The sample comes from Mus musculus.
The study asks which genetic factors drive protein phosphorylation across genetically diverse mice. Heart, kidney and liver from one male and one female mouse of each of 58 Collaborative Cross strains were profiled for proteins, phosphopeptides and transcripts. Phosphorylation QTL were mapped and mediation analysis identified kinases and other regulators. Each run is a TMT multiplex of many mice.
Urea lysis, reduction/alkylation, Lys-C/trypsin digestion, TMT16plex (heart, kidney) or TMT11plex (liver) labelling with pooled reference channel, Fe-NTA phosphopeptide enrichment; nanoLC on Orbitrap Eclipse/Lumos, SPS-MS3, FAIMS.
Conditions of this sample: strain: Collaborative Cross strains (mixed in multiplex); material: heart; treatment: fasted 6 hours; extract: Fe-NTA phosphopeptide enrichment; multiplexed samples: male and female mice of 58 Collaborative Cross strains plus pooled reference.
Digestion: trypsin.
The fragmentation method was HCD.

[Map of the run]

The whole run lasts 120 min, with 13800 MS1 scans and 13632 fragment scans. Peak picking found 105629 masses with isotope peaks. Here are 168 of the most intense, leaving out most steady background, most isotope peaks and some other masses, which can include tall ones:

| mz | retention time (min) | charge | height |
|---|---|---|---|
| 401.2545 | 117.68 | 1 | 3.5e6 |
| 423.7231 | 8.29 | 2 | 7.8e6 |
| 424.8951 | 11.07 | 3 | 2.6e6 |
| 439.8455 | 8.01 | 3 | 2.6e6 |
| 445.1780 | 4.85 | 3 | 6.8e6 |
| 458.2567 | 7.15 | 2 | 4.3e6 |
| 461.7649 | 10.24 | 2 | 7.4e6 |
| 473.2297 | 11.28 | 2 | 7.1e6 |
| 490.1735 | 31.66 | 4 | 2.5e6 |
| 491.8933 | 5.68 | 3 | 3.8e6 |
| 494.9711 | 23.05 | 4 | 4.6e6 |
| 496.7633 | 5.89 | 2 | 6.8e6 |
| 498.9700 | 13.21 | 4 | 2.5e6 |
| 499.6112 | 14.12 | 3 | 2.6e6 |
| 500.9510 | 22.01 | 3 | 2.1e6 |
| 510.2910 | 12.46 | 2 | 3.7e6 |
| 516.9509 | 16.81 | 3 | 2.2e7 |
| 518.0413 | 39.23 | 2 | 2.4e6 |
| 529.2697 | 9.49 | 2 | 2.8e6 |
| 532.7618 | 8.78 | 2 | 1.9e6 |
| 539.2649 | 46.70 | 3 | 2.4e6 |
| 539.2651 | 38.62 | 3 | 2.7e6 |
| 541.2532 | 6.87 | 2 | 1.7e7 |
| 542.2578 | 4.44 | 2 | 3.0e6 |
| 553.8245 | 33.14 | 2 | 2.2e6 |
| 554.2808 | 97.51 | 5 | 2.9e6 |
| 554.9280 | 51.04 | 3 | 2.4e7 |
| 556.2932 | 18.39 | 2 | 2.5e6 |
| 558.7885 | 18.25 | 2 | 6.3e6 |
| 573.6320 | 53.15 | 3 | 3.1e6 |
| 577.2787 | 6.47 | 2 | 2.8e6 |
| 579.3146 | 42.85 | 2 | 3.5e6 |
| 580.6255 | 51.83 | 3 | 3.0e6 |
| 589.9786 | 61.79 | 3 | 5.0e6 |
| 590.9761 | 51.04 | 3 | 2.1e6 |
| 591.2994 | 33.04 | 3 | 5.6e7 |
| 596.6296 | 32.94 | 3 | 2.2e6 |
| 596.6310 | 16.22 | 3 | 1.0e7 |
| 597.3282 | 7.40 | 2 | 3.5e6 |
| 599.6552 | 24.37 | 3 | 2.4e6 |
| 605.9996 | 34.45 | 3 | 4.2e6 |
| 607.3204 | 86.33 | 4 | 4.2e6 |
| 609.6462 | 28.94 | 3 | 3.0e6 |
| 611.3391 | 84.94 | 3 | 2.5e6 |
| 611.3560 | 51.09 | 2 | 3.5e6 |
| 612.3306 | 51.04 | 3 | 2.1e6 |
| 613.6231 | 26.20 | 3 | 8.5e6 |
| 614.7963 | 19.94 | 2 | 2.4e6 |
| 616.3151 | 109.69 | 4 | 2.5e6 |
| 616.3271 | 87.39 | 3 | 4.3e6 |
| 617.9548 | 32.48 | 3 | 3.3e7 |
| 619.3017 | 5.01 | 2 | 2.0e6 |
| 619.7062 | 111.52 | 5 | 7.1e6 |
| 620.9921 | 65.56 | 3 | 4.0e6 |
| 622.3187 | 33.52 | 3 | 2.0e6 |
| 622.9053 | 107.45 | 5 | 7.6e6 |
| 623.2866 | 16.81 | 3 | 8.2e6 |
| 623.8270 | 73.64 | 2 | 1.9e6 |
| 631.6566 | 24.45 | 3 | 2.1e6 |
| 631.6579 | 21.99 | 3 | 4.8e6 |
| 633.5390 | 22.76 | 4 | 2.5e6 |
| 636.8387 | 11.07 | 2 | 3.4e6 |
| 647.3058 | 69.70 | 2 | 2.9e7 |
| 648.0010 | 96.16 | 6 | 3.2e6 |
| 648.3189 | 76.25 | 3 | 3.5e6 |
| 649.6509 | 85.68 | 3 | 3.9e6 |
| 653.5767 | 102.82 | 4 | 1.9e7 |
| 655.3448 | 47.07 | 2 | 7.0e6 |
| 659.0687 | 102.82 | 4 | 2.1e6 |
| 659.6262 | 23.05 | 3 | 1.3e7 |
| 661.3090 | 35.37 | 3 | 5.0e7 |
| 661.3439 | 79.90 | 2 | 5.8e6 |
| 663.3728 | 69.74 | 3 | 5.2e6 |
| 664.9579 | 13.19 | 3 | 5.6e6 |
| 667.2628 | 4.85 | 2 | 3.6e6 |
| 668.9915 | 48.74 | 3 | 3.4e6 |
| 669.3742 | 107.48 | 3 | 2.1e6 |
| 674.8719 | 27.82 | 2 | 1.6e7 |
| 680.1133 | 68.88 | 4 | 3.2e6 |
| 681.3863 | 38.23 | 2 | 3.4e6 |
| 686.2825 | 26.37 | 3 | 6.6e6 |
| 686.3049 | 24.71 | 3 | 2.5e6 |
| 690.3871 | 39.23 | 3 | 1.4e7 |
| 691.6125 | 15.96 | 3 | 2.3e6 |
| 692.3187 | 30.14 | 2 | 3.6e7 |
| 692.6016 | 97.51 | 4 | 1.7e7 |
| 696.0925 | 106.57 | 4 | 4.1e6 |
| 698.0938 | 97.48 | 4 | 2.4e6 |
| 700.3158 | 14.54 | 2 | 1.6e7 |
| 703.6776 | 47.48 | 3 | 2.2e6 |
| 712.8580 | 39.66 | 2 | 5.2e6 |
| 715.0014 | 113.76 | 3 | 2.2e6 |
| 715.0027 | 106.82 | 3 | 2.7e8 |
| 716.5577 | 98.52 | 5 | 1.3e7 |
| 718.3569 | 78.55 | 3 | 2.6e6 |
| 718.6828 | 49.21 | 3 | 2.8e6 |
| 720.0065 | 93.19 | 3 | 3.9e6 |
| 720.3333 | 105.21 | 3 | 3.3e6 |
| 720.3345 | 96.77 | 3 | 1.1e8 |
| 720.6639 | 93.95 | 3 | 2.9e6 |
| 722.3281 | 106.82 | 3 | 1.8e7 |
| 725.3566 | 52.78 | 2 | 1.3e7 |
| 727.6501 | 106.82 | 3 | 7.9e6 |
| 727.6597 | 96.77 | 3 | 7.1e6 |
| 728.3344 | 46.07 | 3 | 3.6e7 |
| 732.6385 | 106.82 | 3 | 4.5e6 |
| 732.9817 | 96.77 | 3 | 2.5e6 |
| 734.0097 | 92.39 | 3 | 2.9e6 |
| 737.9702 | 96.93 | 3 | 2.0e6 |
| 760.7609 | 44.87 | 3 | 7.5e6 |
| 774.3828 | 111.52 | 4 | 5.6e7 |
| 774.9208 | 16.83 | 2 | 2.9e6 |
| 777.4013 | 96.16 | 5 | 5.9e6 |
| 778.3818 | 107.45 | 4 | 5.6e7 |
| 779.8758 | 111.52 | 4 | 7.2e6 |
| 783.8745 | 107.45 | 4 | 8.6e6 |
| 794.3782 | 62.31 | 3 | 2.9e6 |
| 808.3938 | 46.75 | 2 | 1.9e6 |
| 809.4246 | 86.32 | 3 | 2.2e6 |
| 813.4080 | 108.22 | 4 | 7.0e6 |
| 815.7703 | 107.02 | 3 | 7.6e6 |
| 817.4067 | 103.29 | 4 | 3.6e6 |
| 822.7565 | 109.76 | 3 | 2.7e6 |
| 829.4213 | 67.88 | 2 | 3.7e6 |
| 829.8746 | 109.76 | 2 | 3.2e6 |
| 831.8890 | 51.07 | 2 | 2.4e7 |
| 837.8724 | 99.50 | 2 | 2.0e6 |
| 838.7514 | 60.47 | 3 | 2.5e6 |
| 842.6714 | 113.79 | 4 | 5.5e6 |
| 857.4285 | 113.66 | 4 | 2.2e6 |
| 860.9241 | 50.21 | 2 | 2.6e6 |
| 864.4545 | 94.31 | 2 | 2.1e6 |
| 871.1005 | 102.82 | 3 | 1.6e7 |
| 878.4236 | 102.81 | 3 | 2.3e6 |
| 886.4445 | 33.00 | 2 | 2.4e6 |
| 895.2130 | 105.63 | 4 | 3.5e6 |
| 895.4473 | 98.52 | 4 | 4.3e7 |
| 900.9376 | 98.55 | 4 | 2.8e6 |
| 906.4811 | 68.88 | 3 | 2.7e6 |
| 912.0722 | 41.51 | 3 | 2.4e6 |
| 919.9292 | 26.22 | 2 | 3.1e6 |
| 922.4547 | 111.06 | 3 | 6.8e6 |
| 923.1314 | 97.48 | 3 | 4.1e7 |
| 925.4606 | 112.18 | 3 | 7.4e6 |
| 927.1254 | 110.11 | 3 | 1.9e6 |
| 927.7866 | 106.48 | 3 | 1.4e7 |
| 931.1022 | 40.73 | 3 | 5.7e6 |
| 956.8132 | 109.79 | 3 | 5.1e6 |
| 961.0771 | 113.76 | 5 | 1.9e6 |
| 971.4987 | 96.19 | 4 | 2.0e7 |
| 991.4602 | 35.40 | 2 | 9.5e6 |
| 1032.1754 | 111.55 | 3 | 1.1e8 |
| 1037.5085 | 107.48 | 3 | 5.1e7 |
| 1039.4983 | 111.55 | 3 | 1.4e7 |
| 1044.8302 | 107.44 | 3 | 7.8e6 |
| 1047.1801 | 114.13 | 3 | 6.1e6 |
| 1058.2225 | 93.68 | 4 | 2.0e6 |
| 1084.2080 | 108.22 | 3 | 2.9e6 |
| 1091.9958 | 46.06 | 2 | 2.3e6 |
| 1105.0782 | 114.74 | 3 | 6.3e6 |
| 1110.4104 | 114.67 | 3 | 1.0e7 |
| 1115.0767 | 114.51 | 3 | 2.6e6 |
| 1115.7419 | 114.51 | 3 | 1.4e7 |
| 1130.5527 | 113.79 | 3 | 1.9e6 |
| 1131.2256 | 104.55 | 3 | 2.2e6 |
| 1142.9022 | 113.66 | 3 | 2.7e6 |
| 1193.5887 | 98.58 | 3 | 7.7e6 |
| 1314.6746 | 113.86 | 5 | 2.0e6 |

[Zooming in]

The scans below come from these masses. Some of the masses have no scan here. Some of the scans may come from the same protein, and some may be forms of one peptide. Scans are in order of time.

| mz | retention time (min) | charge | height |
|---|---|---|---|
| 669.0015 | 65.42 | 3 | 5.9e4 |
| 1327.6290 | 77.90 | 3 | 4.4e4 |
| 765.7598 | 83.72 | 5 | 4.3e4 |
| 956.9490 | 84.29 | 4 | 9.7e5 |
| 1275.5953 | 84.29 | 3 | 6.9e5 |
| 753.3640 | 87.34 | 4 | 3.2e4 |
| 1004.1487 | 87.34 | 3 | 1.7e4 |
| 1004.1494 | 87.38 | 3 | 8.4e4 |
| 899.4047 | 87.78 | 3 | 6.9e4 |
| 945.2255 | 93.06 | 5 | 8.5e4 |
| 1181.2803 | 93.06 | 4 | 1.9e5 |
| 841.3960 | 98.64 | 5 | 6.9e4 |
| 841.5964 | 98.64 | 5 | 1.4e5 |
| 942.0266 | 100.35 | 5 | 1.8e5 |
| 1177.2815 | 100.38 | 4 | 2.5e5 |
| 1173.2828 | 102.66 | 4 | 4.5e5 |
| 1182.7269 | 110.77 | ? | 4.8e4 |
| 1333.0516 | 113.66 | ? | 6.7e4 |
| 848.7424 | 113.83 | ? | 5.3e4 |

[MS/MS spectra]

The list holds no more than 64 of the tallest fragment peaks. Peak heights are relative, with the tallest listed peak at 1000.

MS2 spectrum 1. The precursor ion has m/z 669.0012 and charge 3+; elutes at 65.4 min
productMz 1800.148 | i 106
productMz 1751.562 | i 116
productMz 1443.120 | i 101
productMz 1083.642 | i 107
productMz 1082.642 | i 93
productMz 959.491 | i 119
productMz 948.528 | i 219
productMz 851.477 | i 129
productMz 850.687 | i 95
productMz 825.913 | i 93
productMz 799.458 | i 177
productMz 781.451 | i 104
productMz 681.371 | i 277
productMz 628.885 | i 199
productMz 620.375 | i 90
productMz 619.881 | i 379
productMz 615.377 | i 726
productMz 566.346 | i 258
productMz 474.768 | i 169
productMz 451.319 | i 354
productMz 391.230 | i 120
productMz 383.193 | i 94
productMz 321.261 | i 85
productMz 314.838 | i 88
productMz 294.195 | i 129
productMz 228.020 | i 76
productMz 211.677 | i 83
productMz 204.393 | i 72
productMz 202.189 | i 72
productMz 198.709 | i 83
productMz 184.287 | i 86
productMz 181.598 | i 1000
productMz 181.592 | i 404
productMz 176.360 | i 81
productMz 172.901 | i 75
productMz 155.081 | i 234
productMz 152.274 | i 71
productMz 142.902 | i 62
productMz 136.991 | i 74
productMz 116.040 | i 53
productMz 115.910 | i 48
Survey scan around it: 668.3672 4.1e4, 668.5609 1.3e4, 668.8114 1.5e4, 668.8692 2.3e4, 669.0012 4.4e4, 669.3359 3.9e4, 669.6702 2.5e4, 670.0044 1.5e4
Fragment annotation: 451.319 is y1 +K(tmtpro), 566.346 is y2 +D, 681.371 is y3 +D, 851.477 is y5 +GL, 948.528 is y6 +P, 474.768 is y6^2, 615.377 is b4-H3PO4, 799.458 is b6-H3PO4, 959.491 is b7-H3PO4, 383.193 is internal PGLD
Interpretation: (tmtpro)-GLS(ph)APSC(cam)PGLDDK(tmtpro)
Estimated confidence: 90%
Close rivals: (tmtpro)-GLSAPS(ph)C(cam)PGLDDK(tmtpro) 5%
Protein: Perilipin-1 (Plin1, Q8CGN5)

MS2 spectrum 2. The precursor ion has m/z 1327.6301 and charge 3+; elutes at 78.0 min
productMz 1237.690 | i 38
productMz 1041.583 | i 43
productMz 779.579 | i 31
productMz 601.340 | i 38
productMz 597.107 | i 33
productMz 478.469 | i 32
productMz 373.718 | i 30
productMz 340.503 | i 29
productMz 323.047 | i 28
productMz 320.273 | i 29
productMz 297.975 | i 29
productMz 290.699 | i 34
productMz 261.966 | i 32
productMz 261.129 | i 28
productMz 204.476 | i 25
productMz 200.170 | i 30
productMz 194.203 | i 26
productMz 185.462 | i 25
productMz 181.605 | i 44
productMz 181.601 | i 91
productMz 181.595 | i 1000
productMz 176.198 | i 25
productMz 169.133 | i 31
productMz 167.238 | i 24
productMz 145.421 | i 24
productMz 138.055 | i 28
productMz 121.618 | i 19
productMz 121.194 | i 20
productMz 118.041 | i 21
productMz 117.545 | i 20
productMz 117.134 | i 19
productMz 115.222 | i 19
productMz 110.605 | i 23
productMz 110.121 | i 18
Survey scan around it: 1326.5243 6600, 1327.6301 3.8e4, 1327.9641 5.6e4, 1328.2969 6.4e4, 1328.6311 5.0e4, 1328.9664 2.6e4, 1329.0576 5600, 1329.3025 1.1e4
Fragment annotation: 601.340 is y5, 1041.583 is y9, 1237.690 is y11 +PV, 373.718 is b4^2
Interpretation: (tmtpro)-RGNNSAVGS(ph)NADLTIEEDEEEEPVALQQAQQVR
Estimated confidence: 25%
Close rivals: (tmtpro)-RGNNSAVGSNADLT(ph)IEEDEEEEPVALQQAQQVR 20%; (tmtpro)-RGNNS(ph)AVGSNADLTIEEDEEEEPVALQQAQQVR 15%
Protein: Caveolae-associated protein 2 (Cavin2, Q63918), if the peptide is right

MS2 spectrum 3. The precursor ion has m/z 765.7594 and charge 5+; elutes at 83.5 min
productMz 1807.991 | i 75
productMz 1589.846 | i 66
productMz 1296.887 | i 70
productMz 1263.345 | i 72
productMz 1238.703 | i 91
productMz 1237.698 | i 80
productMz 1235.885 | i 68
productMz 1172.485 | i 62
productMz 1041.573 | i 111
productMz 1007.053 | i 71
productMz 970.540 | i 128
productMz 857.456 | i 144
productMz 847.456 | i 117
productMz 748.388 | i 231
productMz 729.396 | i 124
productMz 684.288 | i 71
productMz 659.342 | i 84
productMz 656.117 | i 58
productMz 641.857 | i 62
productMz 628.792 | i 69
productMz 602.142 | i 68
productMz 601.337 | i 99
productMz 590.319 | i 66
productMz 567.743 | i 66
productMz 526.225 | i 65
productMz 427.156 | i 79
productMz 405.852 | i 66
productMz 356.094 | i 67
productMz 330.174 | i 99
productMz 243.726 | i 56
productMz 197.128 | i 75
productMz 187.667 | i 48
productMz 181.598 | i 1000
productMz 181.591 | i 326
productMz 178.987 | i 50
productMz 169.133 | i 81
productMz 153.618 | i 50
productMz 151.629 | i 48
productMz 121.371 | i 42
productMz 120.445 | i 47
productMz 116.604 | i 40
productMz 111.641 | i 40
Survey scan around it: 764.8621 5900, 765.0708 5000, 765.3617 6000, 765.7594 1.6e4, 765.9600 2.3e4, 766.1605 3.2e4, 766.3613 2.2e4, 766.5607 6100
Fragment annotation: 601.337 is y5, 729.396 is y6 +Q, 857.456 is y7 +Q, 970.540 is y8 +L, 1041.573 is y9 +A, 1237.698 is y11 +PV, 590.319 is b3 +(tmtpro)-GNN, 748.388 is b5 +SA, 847.456 is b6 +V, 659.342 is b4-H2O, 1238.703 is y11 13C
Interpretation: (tmtpro)-GNNSAVGS(ph)NADLTIEEDEEEEPVALQQAQQVR
Estimated confidence: 75%
Close rivals: (tmtpro)-GNNSAVGSNADLT(ph)IEEDEEEEPVALQQAQQVR 15%
Protein: Caveolae-associated protein 2 (Cavin2, Q63918)

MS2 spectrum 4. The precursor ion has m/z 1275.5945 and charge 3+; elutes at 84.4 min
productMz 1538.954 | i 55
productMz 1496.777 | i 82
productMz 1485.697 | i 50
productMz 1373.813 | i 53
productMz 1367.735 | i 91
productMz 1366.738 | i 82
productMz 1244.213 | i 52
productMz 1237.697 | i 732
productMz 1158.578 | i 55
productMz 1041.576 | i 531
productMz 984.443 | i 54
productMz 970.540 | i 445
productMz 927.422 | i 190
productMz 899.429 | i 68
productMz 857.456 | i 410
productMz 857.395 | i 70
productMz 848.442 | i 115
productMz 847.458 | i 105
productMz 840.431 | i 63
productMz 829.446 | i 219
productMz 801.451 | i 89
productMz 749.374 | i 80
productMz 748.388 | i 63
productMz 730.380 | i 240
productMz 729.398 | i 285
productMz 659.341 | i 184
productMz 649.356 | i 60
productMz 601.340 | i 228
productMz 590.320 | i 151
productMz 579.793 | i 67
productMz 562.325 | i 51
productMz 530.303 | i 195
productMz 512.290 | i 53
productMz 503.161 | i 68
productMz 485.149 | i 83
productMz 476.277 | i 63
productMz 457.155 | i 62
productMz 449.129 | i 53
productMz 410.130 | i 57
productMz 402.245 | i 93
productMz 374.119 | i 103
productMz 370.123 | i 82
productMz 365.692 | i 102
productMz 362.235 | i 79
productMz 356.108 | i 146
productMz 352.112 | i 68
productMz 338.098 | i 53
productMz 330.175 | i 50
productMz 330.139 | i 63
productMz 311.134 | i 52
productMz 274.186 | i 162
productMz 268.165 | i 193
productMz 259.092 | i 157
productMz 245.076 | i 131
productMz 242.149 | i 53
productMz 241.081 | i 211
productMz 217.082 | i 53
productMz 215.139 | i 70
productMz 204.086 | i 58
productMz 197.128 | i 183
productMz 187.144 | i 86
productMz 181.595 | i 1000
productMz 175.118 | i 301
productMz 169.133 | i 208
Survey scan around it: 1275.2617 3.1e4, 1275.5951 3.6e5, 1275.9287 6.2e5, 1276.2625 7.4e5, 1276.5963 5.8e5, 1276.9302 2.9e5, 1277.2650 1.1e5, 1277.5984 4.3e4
Fragment annotation: 175.118 is y1 +R, 274.186 is y2 +V, 402.245 is y3 +Q, 530.303 is y4 +Q, 601.340 is y5 +A, 729.398 is y6 +Q, 857.456 is y7 +Q, 970.540 is y8 +L, 1041.576 is y9 +A, 1237.697 is y11 +PV, 1366.738 is y12 +E, 748.388 is y13^2 +E, 362.235 is b1 +(tmtpro)-G, 476.277 is b2 +N, 590.320 is b3 +N, 927.422 is b6 +S(ph)AV, 984.443 is b7 +G, 512.290 is y4-H2O, 840.431 is y7-NH3, 659.341 is b4-H3PO4, 730.380 is b5-H3PO4, 829.446 is b6-H3PO4, 1158.578 is b10-H3PO4, 562.325 is a3, 899.429 is a6, 169.133 is internal PV-CO, 187.144 is internal LT-CO, 197.128 is internal PV, 215.139 is internal LT, 217.082 is internal ED-CO, 241.081 is internal EE-H2O, 242.149 is internal LQ, 245.076 is internal ED, 259.092 is internal EE, 268.165 is internal PVA, 330.139 is internal GSNA, 356.108 is internal EED-H2O, 374.119 is internal EED, 503.161 is internal EEDE, 1367.735 is y12 13C
Interpretation: (tmtpro)-GNNS(ph)AVGSNADLTIEEDEEEEPVALQQAQQVR
Estimated confidence: 99%
Protein: Caveolae-associated protein 2 (Cavin2, Q63918)

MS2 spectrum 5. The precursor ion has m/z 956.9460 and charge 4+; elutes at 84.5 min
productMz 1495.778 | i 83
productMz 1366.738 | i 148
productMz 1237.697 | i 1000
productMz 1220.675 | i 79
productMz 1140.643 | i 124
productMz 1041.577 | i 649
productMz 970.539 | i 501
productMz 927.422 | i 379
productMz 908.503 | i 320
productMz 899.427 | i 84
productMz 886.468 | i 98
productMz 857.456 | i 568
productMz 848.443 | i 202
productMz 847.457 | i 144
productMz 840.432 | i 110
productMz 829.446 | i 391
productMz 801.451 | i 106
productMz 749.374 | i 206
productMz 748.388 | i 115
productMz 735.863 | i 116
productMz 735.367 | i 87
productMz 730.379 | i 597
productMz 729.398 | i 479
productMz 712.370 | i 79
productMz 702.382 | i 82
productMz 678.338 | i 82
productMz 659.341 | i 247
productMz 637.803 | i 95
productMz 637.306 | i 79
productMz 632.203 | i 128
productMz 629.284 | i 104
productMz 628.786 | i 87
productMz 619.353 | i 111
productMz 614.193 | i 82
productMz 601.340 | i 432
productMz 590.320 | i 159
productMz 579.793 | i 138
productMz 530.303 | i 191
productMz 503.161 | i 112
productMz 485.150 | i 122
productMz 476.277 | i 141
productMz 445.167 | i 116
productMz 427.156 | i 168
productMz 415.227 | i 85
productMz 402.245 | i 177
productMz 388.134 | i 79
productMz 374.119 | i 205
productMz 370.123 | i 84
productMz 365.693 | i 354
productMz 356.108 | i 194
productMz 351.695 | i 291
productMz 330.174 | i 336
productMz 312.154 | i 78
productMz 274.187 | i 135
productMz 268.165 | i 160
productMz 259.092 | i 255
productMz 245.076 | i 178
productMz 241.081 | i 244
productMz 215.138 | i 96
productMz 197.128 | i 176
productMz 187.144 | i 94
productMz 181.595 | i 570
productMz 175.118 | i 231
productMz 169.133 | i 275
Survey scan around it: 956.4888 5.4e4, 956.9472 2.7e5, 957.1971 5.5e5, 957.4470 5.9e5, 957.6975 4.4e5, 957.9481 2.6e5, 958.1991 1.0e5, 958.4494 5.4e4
Same neutral mass as scan 4, at another charge and at about the same time. The peaks in common include scan 4's y5, y6, y7, y8, y9, y11, y12 and y13^2.
Fragment annotation: 175.118 is y1 +R, 274.187 is y2 +V, 402.245 is y3 +Q, 530.303 is y4 +Q, 601.340 is y5 +A, 729.398 is y6 +Q, 857.456 is y7 +Q, 970.539 is y8 +L, 1041.577 is y9 +A, 1140.643 is y10 +V, 1237.697 is y11 +P, 619.353 is y11^2, 1366.738 is y12 +E, 1495.778 is y13 +E, 748.388 is y13^2, 476.277 is b2 +(tmtpro)-GN, 590.320 is b3 +N, 927.422 is b6 +S(ph)AV, 712.370 is y6-NH3, 840.432 is y7-NH3, 1220.675 is y11-NH3, 659.341 is b4-H3PO4, 730.379 is b5-H3PO4, 829.446 is b6-H3PO4, 886.468 is b7-H3PO4, 899.427 is a6, 169.133 is internal PV-CO, 187.144 is internal LT-CO, 197.128 is internal PV, 215.138 is internal LT, 241.081 is internal EE-H2O, 245.076 is internal ED, 259.092 is internal EE, 268.165 is internal PVA, 356.108 is internal EED-H2O, 370.123 is internal EEE-H2O, 374.119 is internal EED, 388.134 is internal EEE, 503.161 is internal EEDE
Interpretation: (tmtpro)-GNNS(ph)AVGSNADLTIEEDEEEEPVALQQAQQVR
Estimated confidence: 99%
Protein: Caveolae-associated protein 2 (Cavin2, Q63918)

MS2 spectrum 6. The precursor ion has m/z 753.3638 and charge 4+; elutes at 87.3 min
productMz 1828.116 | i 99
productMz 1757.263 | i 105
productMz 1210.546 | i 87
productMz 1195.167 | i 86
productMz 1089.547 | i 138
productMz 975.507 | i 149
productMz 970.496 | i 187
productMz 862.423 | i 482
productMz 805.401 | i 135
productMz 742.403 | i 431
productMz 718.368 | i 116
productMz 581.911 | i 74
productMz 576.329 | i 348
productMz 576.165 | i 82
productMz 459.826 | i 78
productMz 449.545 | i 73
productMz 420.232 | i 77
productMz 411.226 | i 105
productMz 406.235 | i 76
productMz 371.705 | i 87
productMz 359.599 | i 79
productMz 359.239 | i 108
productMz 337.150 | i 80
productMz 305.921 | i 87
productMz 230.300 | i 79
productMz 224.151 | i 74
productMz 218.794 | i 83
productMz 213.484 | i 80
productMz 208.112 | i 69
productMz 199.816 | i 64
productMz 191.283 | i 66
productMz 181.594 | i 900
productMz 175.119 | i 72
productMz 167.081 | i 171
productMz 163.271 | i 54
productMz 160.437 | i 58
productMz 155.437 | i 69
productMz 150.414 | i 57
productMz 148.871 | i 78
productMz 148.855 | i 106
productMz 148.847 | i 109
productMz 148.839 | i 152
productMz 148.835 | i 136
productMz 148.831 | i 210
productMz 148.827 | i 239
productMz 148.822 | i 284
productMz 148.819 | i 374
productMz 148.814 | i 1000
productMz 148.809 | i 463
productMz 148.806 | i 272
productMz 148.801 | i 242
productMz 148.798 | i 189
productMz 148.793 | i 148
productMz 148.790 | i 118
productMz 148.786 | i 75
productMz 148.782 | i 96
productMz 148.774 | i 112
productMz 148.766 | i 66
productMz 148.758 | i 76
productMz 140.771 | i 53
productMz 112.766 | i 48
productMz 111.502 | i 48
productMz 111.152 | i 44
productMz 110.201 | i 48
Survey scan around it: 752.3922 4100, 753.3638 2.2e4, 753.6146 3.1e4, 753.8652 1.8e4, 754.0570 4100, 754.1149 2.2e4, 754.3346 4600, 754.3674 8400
Fragment annotation: 175.119 is y1 +R, 359.239 is y3 +AI, 718.368 is y6 +TEE, 805.401 is y7 +S, 862.423 is y8 +G, 975.507 is y9 +L, 1089.547 is y10 +N, 576.329 is b3 +(tmtpro)-PSS, 742.403 is b5-H3PO4, 970.496 is b7-H3PO4
Interpretation: (tmtpro)-PSSPS(ph)PMPSSTPSPSLNLGSTEEAIR
Estimated confidence: 85%
Close rivals: (tmtpro)-PSS(ph)PSPMPSSTPSPSLNLGSTEEAIR 5%
Protein: Caveolae-associated protein 2 (Cavin2, Q63918)

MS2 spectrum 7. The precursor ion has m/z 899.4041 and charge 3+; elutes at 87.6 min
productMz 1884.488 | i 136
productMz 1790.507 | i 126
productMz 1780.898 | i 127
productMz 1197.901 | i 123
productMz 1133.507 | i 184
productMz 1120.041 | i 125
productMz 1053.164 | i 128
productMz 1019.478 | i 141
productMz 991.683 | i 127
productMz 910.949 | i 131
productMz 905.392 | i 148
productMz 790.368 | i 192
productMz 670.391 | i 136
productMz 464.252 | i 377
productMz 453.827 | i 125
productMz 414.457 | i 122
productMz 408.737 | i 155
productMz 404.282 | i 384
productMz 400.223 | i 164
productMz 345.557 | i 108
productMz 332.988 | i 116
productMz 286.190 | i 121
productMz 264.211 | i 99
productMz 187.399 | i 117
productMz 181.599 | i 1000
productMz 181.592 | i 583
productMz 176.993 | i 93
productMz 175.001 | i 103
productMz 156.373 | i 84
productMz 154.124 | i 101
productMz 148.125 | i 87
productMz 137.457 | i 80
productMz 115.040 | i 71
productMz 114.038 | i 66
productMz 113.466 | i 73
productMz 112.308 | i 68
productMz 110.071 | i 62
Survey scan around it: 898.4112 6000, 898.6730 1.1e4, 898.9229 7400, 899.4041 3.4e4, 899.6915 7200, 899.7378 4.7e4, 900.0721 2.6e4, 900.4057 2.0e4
Fragment annotation: 790.368 is y7, 905.392 is y8 +D, 1133.507 is y10 +DL, 404.282 is b1 +(tmtpro)-V
Interpretation: (tmtpro)-VWTS(ph)GQVEEYDLDADDINSR
Estimated confidence: 25%
Close rivals: (tmtpro)-VWT(ph)SGQVEEYDLDADDINSR 20%; (tmtpro)-VWTSGQVEEY(ph)DLDADDINSR 15%
Protein: Aquaporin-1 (Aqp1, Q02013), if the peptide is right

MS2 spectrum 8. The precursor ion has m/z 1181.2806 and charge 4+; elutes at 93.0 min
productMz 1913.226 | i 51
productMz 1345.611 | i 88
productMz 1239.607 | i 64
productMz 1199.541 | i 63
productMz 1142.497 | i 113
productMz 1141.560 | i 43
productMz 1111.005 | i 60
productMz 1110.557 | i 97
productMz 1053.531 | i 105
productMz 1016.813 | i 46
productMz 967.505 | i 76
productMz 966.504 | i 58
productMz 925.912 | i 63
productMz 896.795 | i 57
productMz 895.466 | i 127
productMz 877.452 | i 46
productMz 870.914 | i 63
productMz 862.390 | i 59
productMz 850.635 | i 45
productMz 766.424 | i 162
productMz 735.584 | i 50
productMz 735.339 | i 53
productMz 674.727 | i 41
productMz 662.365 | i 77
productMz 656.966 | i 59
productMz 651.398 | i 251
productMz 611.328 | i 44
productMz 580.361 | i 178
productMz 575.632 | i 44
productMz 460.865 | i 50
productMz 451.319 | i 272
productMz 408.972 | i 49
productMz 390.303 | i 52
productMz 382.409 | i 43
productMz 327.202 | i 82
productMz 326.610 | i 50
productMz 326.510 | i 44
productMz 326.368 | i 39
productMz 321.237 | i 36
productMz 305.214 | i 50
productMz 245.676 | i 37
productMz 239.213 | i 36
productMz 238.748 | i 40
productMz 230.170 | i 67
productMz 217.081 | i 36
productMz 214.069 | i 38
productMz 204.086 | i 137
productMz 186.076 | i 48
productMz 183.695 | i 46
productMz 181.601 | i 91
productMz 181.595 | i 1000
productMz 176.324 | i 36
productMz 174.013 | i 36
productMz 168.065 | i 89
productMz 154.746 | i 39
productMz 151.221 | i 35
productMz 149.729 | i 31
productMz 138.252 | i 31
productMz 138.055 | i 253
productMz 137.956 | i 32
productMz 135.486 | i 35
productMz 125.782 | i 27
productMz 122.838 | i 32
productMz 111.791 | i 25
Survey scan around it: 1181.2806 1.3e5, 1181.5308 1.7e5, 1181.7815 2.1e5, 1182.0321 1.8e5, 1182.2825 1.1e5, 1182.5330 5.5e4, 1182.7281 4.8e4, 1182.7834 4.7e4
Fragment annotation: 451.319 is y1 +K(tmtpro), 580.361 is y2 +E, 651.398 is y3 +A, 766.424 is y4 +D, 895.466 is y5 +E, 966.504 is y6 +A, 1053.531 is y7 +S, 1110.557 is y8 +G, 1239.607 is y9 +E, 870.914 is y14^2, 662.365 is b3 +(tmtpro)-LED, 862.390 is b11^2, 877.452 is y5-H2O, 1142.497 is b17-H3PO4^2, 390.303 is a1, 305.214 is cleaved tag
Interpretation: (tmtpro)-LEDQM(ox)QEDREEGS(ph)FTEGLSEASLPSGLM(ox)EGSAEDAEK(tmtpro)
Estimated confidence: 40%
Close rivals: (tmtpro)-LEDQM(ox)QEDREEGSFT(ph)EGLSEASLPSGLM(ox)EGSAEDAEK(tmtpro) 25%; (tmtpro)-LEDQM(ox)QEDREEGSFTEGLSEAS(ph)LPSGLM(ox)EGSAEDAEK(tmtpro) 10%; (tmtpro)-LEDQM(ox)QEDREEGSFTEGLS(ph)EASLPSGLM(ox)EGSAEDAEK(tmtpro) 10%
Protein: Caveolae-associated protein 2 (Cavin2, Q63918)

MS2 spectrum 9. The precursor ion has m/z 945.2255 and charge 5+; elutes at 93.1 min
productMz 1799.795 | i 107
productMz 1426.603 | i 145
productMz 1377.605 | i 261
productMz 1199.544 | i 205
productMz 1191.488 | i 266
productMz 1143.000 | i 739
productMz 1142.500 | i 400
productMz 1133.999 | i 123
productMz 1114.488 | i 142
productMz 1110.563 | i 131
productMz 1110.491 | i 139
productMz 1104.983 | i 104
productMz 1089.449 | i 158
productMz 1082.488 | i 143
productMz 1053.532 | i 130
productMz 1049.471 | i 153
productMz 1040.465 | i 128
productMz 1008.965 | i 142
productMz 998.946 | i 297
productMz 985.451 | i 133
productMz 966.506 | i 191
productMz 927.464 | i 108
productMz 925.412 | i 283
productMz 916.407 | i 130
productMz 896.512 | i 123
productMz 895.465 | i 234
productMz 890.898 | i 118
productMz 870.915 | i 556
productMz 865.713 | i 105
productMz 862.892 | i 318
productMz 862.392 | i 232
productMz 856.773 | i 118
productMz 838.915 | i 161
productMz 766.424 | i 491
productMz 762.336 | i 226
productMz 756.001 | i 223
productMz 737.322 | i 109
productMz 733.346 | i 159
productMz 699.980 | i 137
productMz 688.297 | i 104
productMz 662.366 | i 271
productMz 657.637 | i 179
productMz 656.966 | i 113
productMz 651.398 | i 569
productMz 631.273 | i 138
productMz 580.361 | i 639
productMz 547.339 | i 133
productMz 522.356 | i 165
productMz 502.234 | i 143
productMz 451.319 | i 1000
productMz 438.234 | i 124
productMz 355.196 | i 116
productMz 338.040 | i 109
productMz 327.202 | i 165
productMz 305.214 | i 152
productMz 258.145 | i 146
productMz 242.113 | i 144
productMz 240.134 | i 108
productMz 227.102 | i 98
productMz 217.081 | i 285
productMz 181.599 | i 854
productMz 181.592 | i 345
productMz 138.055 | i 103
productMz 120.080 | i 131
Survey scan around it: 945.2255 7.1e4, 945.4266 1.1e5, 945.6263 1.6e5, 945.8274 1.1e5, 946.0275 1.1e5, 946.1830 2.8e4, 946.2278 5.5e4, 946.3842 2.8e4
Fragment annotation: 451.319 is y1 +K(tmtpro), 580.361 is y2 +E, 651.398 is y3 +A, 766.424 is y4 +D, 895.465 is y5 +E, 966.506 is y6 +A, 1053.532 is y7 +S, 1110.563 is y8 +G, 870.915 is y14^2, 927.464 is y15^2 +L, 547.339 is b2 +(tmtpro)-LE, 662.366 is b3 +D, 733.346 is b9^2, 862.392 is b11^2 +EE, 890.898 is b12^2 +G, 1191.488 is b17^2, 838.915 is y14-CH4SO^2, 925.412 is b13-H3PO4^2, 998.946 is b14-H3PO4^2, 1049.471 is b15-H3PO4^2, 1089.449 is b15-H2O^2, 1142.500 is b17-H3PO4^2, 217.081 is internal SE, 240.134 is internal GLS-H2O, 242.113 is internal PSG, 258.145 is internal GLS, 355.196 is internal LPSG, 502.234 is internal PSGLM(ox), 631.273 is internal PSGLM(ox)E, 120.080 is imm F, 305.214 is cleaved tag, 862.892 is b11^2 13C, 1143.000 is b17-H3PO4^2 13C
Interpretation: (tmtpro)-LEDQM(ox)QEDREEGS(ph)FTEGLSEASLPSGLM(ox)EGSAEDAEK(tmtpro)
Estimated confidence: 95%
Protein: Caveolae-associated protein 2 (Cavin2, Q63918)

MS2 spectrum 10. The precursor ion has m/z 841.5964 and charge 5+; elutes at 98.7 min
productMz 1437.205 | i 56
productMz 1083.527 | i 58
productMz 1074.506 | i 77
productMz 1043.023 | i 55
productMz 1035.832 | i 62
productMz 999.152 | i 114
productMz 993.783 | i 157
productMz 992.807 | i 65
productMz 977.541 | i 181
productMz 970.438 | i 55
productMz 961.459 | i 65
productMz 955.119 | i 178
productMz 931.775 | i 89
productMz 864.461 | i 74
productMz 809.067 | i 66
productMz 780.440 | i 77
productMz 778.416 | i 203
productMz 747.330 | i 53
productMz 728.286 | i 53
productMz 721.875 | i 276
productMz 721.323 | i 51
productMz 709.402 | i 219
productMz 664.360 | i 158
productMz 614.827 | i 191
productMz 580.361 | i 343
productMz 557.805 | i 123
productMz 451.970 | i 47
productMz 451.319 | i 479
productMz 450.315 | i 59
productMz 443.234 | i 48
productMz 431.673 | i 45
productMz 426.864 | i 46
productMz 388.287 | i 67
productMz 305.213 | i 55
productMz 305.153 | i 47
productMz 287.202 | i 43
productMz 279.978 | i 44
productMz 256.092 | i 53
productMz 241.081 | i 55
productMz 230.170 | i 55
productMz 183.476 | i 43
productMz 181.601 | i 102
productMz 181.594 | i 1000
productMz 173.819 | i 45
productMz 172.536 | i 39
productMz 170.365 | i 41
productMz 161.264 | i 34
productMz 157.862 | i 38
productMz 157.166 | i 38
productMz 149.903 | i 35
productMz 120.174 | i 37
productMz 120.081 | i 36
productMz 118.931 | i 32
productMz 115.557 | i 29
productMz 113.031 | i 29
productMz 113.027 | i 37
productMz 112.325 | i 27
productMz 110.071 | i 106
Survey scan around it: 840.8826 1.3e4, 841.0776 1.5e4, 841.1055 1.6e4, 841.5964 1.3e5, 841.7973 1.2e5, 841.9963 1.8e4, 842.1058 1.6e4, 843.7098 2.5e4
Fragment annotation: 451.319 is y1 +K(tmtpro), 580.361 is y2 +E, 709.402 is y3 +E, 780.440 is y4 +A, 961.459 is y14^2, 864.461 is b5, 977.541 is b6 +L, 557.805 is b7^2 +H, 614.827 is b8^2 +N, 664.360 is b9^2 +V, 721.875 is b10^2 +D, 778.416 is b11^2 +L, 993.783 is b23^3, 110.071 is imm H, 305.213 is cleaved tag
Interpretation: (tmtpro)-SLEETLHNVDLSS(ph)DDELPRDEEALEDSAEEK(tmtpro) via the M+1 peak
Estimated confidence: 40%
Close rivals: (tmtpro)-SLEETLHNVDLSSDDELPRDEEALEDS(ph)AEEK(tmtpro) via the M+1 peak 25%; (tmtpro)-SLEETLHNVDLS(ph)SDDELPRDEEALEDSAEEK(tmtpro) via the M+1 peak 20%
Protein: Caveolae-associated protein 2 (Cavin2, Q63918)

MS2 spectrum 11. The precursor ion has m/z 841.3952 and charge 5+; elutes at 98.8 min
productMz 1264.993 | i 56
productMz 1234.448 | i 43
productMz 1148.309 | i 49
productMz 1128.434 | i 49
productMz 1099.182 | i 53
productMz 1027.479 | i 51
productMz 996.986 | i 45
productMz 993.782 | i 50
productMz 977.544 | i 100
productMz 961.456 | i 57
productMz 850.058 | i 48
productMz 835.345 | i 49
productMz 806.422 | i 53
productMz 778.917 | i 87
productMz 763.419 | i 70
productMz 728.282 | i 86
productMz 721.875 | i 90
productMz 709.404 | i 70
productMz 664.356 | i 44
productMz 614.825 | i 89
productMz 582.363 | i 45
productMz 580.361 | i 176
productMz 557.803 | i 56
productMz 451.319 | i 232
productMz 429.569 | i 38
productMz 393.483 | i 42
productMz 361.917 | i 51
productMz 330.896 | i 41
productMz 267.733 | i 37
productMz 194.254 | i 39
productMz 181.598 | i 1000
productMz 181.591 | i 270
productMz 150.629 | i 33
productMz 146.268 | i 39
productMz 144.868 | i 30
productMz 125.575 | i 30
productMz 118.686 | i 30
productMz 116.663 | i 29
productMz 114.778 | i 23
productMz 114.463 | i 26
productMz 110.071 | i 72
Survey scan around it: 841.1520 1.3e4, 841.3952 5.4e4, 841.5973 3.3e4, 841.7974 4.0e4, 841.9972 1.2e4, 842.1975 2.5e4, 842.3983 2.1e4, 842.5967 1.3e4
Fragment annotation: 451.319 is y1 +K(tmtpro), 580.361 is y2 +E, 709.404 is y3 +E, 961.456 is y14^2, 763.419 is b4, 977.544 is b6 +TL, 557.803 is b7^2 +H, 614.825 is b8^2 +N, 664.356 is b9^2 +V, 721.875 is b10^2 +D, 993.782 is b23^3, 110.071 is imm H
Interpretation: (tmtpro)-SLEETLHNVDLSS(ph)DDELPRDEEALEDSAEEK(tmtpro)
Estimated confidence: 35%
Close rivals: (tmtpro)-SLEETLHNVDLS(ph)SDDELPRDEEALEDSAEEK(tmtpro) 30%; (tmtpro)-SLEETLHNVDLSSDDELPRDEEALEDS(ph)AEEK(tmtpro) 25%
Protein: Caveolae-associated protein 2 (Cavin2, Q63918)

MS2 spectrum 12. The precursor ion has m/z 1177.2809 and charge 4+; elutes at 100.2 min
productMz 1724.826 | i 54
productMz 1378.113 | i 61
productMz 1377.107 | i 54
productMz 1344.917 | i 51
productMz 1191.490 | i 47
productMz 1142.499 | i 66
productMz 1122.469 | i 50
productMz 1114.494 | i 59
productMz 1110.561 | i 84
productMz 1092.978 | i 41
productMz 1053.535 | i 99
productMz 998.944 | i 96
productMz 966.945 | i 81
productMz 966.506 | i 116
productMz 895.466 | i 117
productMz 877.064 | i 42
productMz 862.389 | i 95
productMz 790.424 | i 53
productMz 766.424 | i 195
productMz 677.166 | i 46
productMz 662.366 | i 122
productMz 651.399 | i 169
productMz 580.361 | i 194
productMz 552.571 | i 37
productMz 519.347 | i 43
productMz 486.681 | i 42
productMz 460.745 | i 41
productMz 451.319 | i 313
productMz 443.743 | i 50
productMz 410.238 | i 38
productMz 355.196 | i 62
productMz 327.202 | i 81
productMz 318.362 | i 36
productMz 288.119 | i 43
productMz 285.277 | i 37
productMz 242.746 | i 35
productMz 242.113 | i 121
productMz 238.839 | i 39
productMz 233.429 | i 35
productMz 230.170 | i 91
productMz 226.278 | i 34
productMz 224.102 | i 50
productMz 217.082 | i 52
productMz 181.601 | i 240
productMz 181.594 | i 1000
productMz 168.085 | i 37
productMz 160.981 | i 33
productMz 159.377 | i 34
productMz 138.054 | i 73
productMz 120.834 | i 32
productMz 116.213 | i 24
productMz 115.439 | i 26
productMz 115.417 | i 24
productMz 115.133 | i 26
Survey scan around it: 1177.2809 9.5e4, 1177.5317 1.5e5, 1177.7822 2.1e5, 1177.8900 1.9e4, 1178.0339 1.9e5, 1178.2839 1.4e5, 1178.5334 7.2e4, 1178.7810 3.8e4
Compared with scan 9, the neutral mass is about 16.00 Da lighter. Recurring here: that scan's y1, y2, y3, y4, y5, y6, y7 and y8.
Fragment annotation: 451.319 is y1 +K(tmtpro), 580.361 is y2 +E, 651.399 is y3 +A, 766.424 is y4 +D, 895.466 is y5 +E, 966.506 is y6 +A, 1053.535 is y7 +S, 1110.561 is y8 +G, 1724.826 is y14, 662.366 is b3 +(tmtpro)-LED, 790.424 is b4 +Q, 862.389 is b11^2, 1191.490 is b17^2, 998.944 is b14-H3PO4^2, 1142.499 is b17-H3PO4^2, 519.347 is a2, 224.102 is internal PSG-H2O, 242.113 is internal PSG, 288.119 is internal TEG, 355.196 is internal LPSG
Interpretation: (tmtpro)-LEDQM(ox)QEDREEGS(ph)FTEGLSEASLPSGLMEGSAEDAEK(tmtpro)
Estimated confidence: 75%
Close rivals: (tmtpro)-LEDQM(ox)QEDREEGSFT(ph)EGLSEASLPSGLMEGSAEDAEK(tmtpro) 10%
Protein: Caveolae-associated protein 2 (Cavin2, Q63918)

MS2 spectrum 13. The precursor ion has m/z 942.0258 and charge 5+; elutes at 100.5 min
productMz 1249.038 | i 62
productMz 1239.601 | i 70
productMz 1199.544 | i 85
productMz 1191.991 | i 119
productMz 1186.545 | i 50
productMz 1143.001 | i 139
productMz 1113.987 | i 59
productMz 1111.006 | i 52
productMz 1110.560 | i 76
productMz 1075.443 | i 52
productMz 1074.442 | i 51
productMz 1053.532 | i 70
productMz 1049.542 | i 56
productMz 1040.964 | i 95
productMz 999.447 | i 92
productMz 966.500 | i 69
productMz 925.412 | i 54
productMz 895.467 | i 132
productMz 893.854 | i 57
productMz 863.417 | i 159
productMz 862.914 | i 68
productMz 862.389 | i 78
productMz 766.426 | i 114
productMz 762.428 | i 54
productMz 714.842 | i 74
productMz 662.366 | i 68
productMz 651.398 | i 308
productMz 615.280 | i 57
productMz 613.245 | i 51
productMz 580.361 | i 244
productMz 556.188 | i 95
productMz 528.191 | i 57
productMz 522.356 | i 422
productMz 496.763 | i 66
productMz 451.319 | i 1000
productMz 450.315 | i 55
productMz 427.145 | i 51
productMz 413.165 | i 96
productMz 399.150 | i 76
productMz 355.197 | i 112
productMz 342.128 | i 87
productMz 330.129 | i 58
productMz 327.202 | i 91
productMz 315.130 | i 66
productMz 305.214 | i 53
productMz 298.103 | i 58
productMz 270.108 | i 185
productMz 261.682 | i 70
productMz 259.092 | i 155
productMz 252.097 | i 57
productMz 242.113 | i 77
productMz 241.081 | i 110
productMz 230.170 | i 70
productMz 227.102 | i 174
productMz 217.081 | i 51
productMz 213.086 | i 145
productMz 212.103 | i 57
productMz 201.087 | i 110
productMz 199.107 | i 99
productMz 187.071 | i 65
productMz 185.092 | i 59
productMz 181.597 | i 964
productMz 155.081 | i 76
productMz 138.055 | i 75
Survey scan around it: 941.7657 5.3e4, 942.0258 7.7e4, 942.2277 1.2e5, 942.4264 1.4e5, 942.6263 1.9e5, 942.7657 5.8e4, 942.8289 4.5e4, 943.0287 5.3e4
Compared with scan 9, the neutral mass is about 16.00 Da lighter. Recurring here: that scan's y1, y2, y3, y4, y5, y6, y7 and y8.
Fragment annotation: 451.319 is y1 +K(tmtpro), 580.361 is y2 +E, 651.398 is y3 +A, 766.426 is y4 +D, 895.467 is y5 +E, 966.500 is y6 +A, 1053.532 is y7 +S, 1110.560 is y8 +G, 1239.601 is y9 +E, 662.366 is b3 +(tmtpro)-LED, 862.389 is b11^2, 925.412 is b13-H2O^2, 1113.987 is b16-H2O^2, 1143.001 is b17-NH3^2, 1199.544 is b18-NH3^2, 305.214 is cleaved tag
Interpretation: (tmtpro)-LEDQM(ox)QEDREEGSFTEGLSEASLPS(ph)GLMEGSAEDAEK(tmtpro)
Estimated confidence: 75%
Protein: Caveolae-associated protein 2 (Cavin2, Q63918), if the peptide is right

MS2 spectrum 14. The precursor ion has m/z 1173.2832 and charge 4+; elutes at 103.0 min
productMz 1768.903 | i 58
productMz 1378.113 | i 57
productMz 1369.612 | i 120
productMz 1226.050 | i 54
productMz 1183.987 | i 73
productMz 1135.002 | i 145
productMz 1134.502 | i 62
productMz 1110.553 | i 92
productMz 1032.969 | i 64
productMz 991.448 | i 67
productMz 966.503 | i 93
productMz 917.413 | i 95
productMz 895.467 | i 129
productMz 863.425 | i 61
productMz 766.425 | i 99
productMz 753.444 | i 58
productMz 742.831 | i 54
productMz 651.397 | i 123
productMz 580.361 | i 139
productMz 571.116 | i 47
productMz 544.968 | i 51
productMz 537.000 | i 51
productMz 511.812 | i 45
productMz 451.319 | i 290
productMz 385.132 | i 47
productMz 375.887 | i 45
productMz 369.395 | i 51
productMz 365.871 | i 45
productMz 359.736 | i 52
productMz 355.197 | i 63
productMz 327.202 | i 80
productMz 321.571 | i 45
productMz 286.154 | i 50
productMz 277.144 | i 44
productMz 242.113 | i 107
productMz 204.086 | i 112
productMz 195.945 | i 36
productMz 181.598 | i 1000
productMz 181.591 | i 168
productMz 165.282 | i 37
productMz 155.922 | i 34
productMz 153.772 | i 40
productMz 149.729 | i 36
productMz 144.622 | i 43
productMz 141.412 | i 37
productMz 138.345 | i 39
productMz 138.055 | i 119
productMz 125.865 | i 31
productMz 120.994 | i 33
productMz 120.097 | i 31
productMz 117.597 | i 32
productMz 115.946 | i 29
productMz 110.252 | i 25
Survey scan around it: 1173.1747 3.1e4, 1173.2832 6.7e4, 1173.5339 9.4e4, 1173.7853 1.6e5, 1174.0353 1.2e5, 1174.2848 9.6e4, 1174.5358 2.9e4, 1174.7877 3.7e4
Against scan 9, this peptide measures about 31.99 Da lighter. Shared peaks include scan 9's y1, y2, y3, y4, y5, y6 and y8.
Fragment annotation: 451.319 is y1 +K(tmtpro), 580.361 is y2 +E, 651.397 is y3 +A, 766.425 is y4 +D, 895.467 is y5 +E, 966.503 is y6 +A, 1110.553 is y8 +GS, 917.413 is b13-H3PO4^2, 1134.502 is b17-H3PO4^2, 1378.113 is b22-H3PO4^2, 242.113 is internal PSG, 355.197 is internal LPSG, 1135.002 is b17-H3PO4^2 13C
Interpretation: (tmtpro)-LEDQMQEDREEGS(ph)FTEGLSEASLPSGLMEGSAEDAEK(tmtpro)
Estimated confidence: 80%
Protein: Caveolae-associated protein 2 (Cavin2, Q63918), if the peptide is right

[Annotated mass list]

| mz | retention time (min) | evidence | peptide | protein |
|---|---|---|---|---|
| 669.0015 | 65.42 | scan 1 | (tmtpro)-GLS(ph)APSC(cam)PGLDDK(tmtpro) (site uncertain) | Plin1 |
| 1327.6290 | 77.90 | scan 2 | (tmtpro)-RGNNSAVGS(ph)NADLTIEEDEEEEPVALQQAQQVR (only a guess) | Cavin2, if the peptide is right |
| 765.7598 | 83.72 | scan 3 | (tmtpro)-GNNSAVGS(ph)NADLTIEEDEEEEPVALQQAQQVR (site uncertain) | Cavin2 |
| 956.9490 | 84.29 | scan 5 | (tmtpro)-GNNS(ph)AVGSNADLTIEEDEEEEPVALQQAQQVR | Cavin2 |
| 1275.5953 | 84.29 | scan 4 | (tmtpro)-GNNS(ph)AVGSNADLTIEEDEEEEPVALQQAQQVR | Cavin2 |
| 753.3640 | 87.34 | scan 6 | (tmtpro)-PSSPS(ph)PMPSSTPSPSLNLGSTEEAIR (site uncertain) | Cavin2 |
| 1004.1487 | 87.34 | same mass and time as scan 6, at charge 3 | (tmtpro)-PSSPS(ph)PMPSSTPSPSLNLGSTEEAIR (site uncertain) | Cavin2 |
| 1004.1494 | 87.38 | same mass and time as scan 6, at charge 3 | (tmtpro)-PSSPS(ph)PMPSSTPSPSLNLGSTEEAIR (site uncertain) | Cavin2 |
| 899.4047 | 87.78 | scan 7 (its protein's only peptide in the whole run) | (tmtpro)-VWTS(ph)GQVEEYDLDADDINSR (only a guess) | Aqp1, if the peptide is right (rests on one peptide) |
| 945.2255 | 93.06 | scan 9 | (tmtpro)-LEDQM(ox)QEDREEGS(ph)FTEGLSEASLPSGLM(ox)EGSAEDAEK(tmtpro) | Cavin2 |
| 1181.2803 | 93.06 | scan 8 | (tmtpro)-LEDQM(ox)QEDREEGS(ph)FTEGLSEASLPSGLM(ox)EGSAEDAEK(tmtpro) (site uncertain) | Cavin2 |
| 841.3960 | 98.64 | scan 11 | (tmtpro)-SLEETLHNVDLSS(ph)DDELPRDEEALEDSAEEK(tmtpro) (site uncertain) | Cavin2 |
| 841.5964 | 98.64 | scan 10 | (tmtpro)-SLEETLHNVDLSS(ph)DDELPRDEEALEDSAEEK(tmtpro) via the M+1 peak (site uncertain) | Cavin2 |
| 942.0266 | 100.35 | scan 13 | (tmtpro)-LEDQM(ox)QEDREEGSFTEGLSEASLPS(ph)GLMEGSAEDAEK(tmtpro) (uncertain) | Cavin2, if the peptide is right |
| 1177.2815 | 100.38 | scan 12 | (tmtpro)-LEDQM(ox)QEDREEGS(ph)FTEGLSEASLPSGLMEGSAEDAEK(tmtpro) (site uncertain) | Cavin2 |
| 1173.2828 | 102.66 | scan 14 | (tmtpro)-LEDQMQEDREEGS(ph)FTEGLSEASLPSGLMEGSAEDAEK(tmtpro) (uncertain) | Cavin2, if the peptide is right |
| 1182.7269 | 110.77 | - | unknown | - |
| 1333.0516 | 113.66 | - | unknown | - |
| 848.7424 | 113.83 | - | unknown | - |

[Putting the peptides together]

- Scans 3, 4, 5, 6, 8, 9, 10, 11 and 12: 4 peptides of Caveolae-associated protein 2 (Cavin2, Q63918). These scans cover residues 23-48, 192-222, 315-351 and 356-387 of its 418 residues. Scans 2, 13 and 14 may belong here too.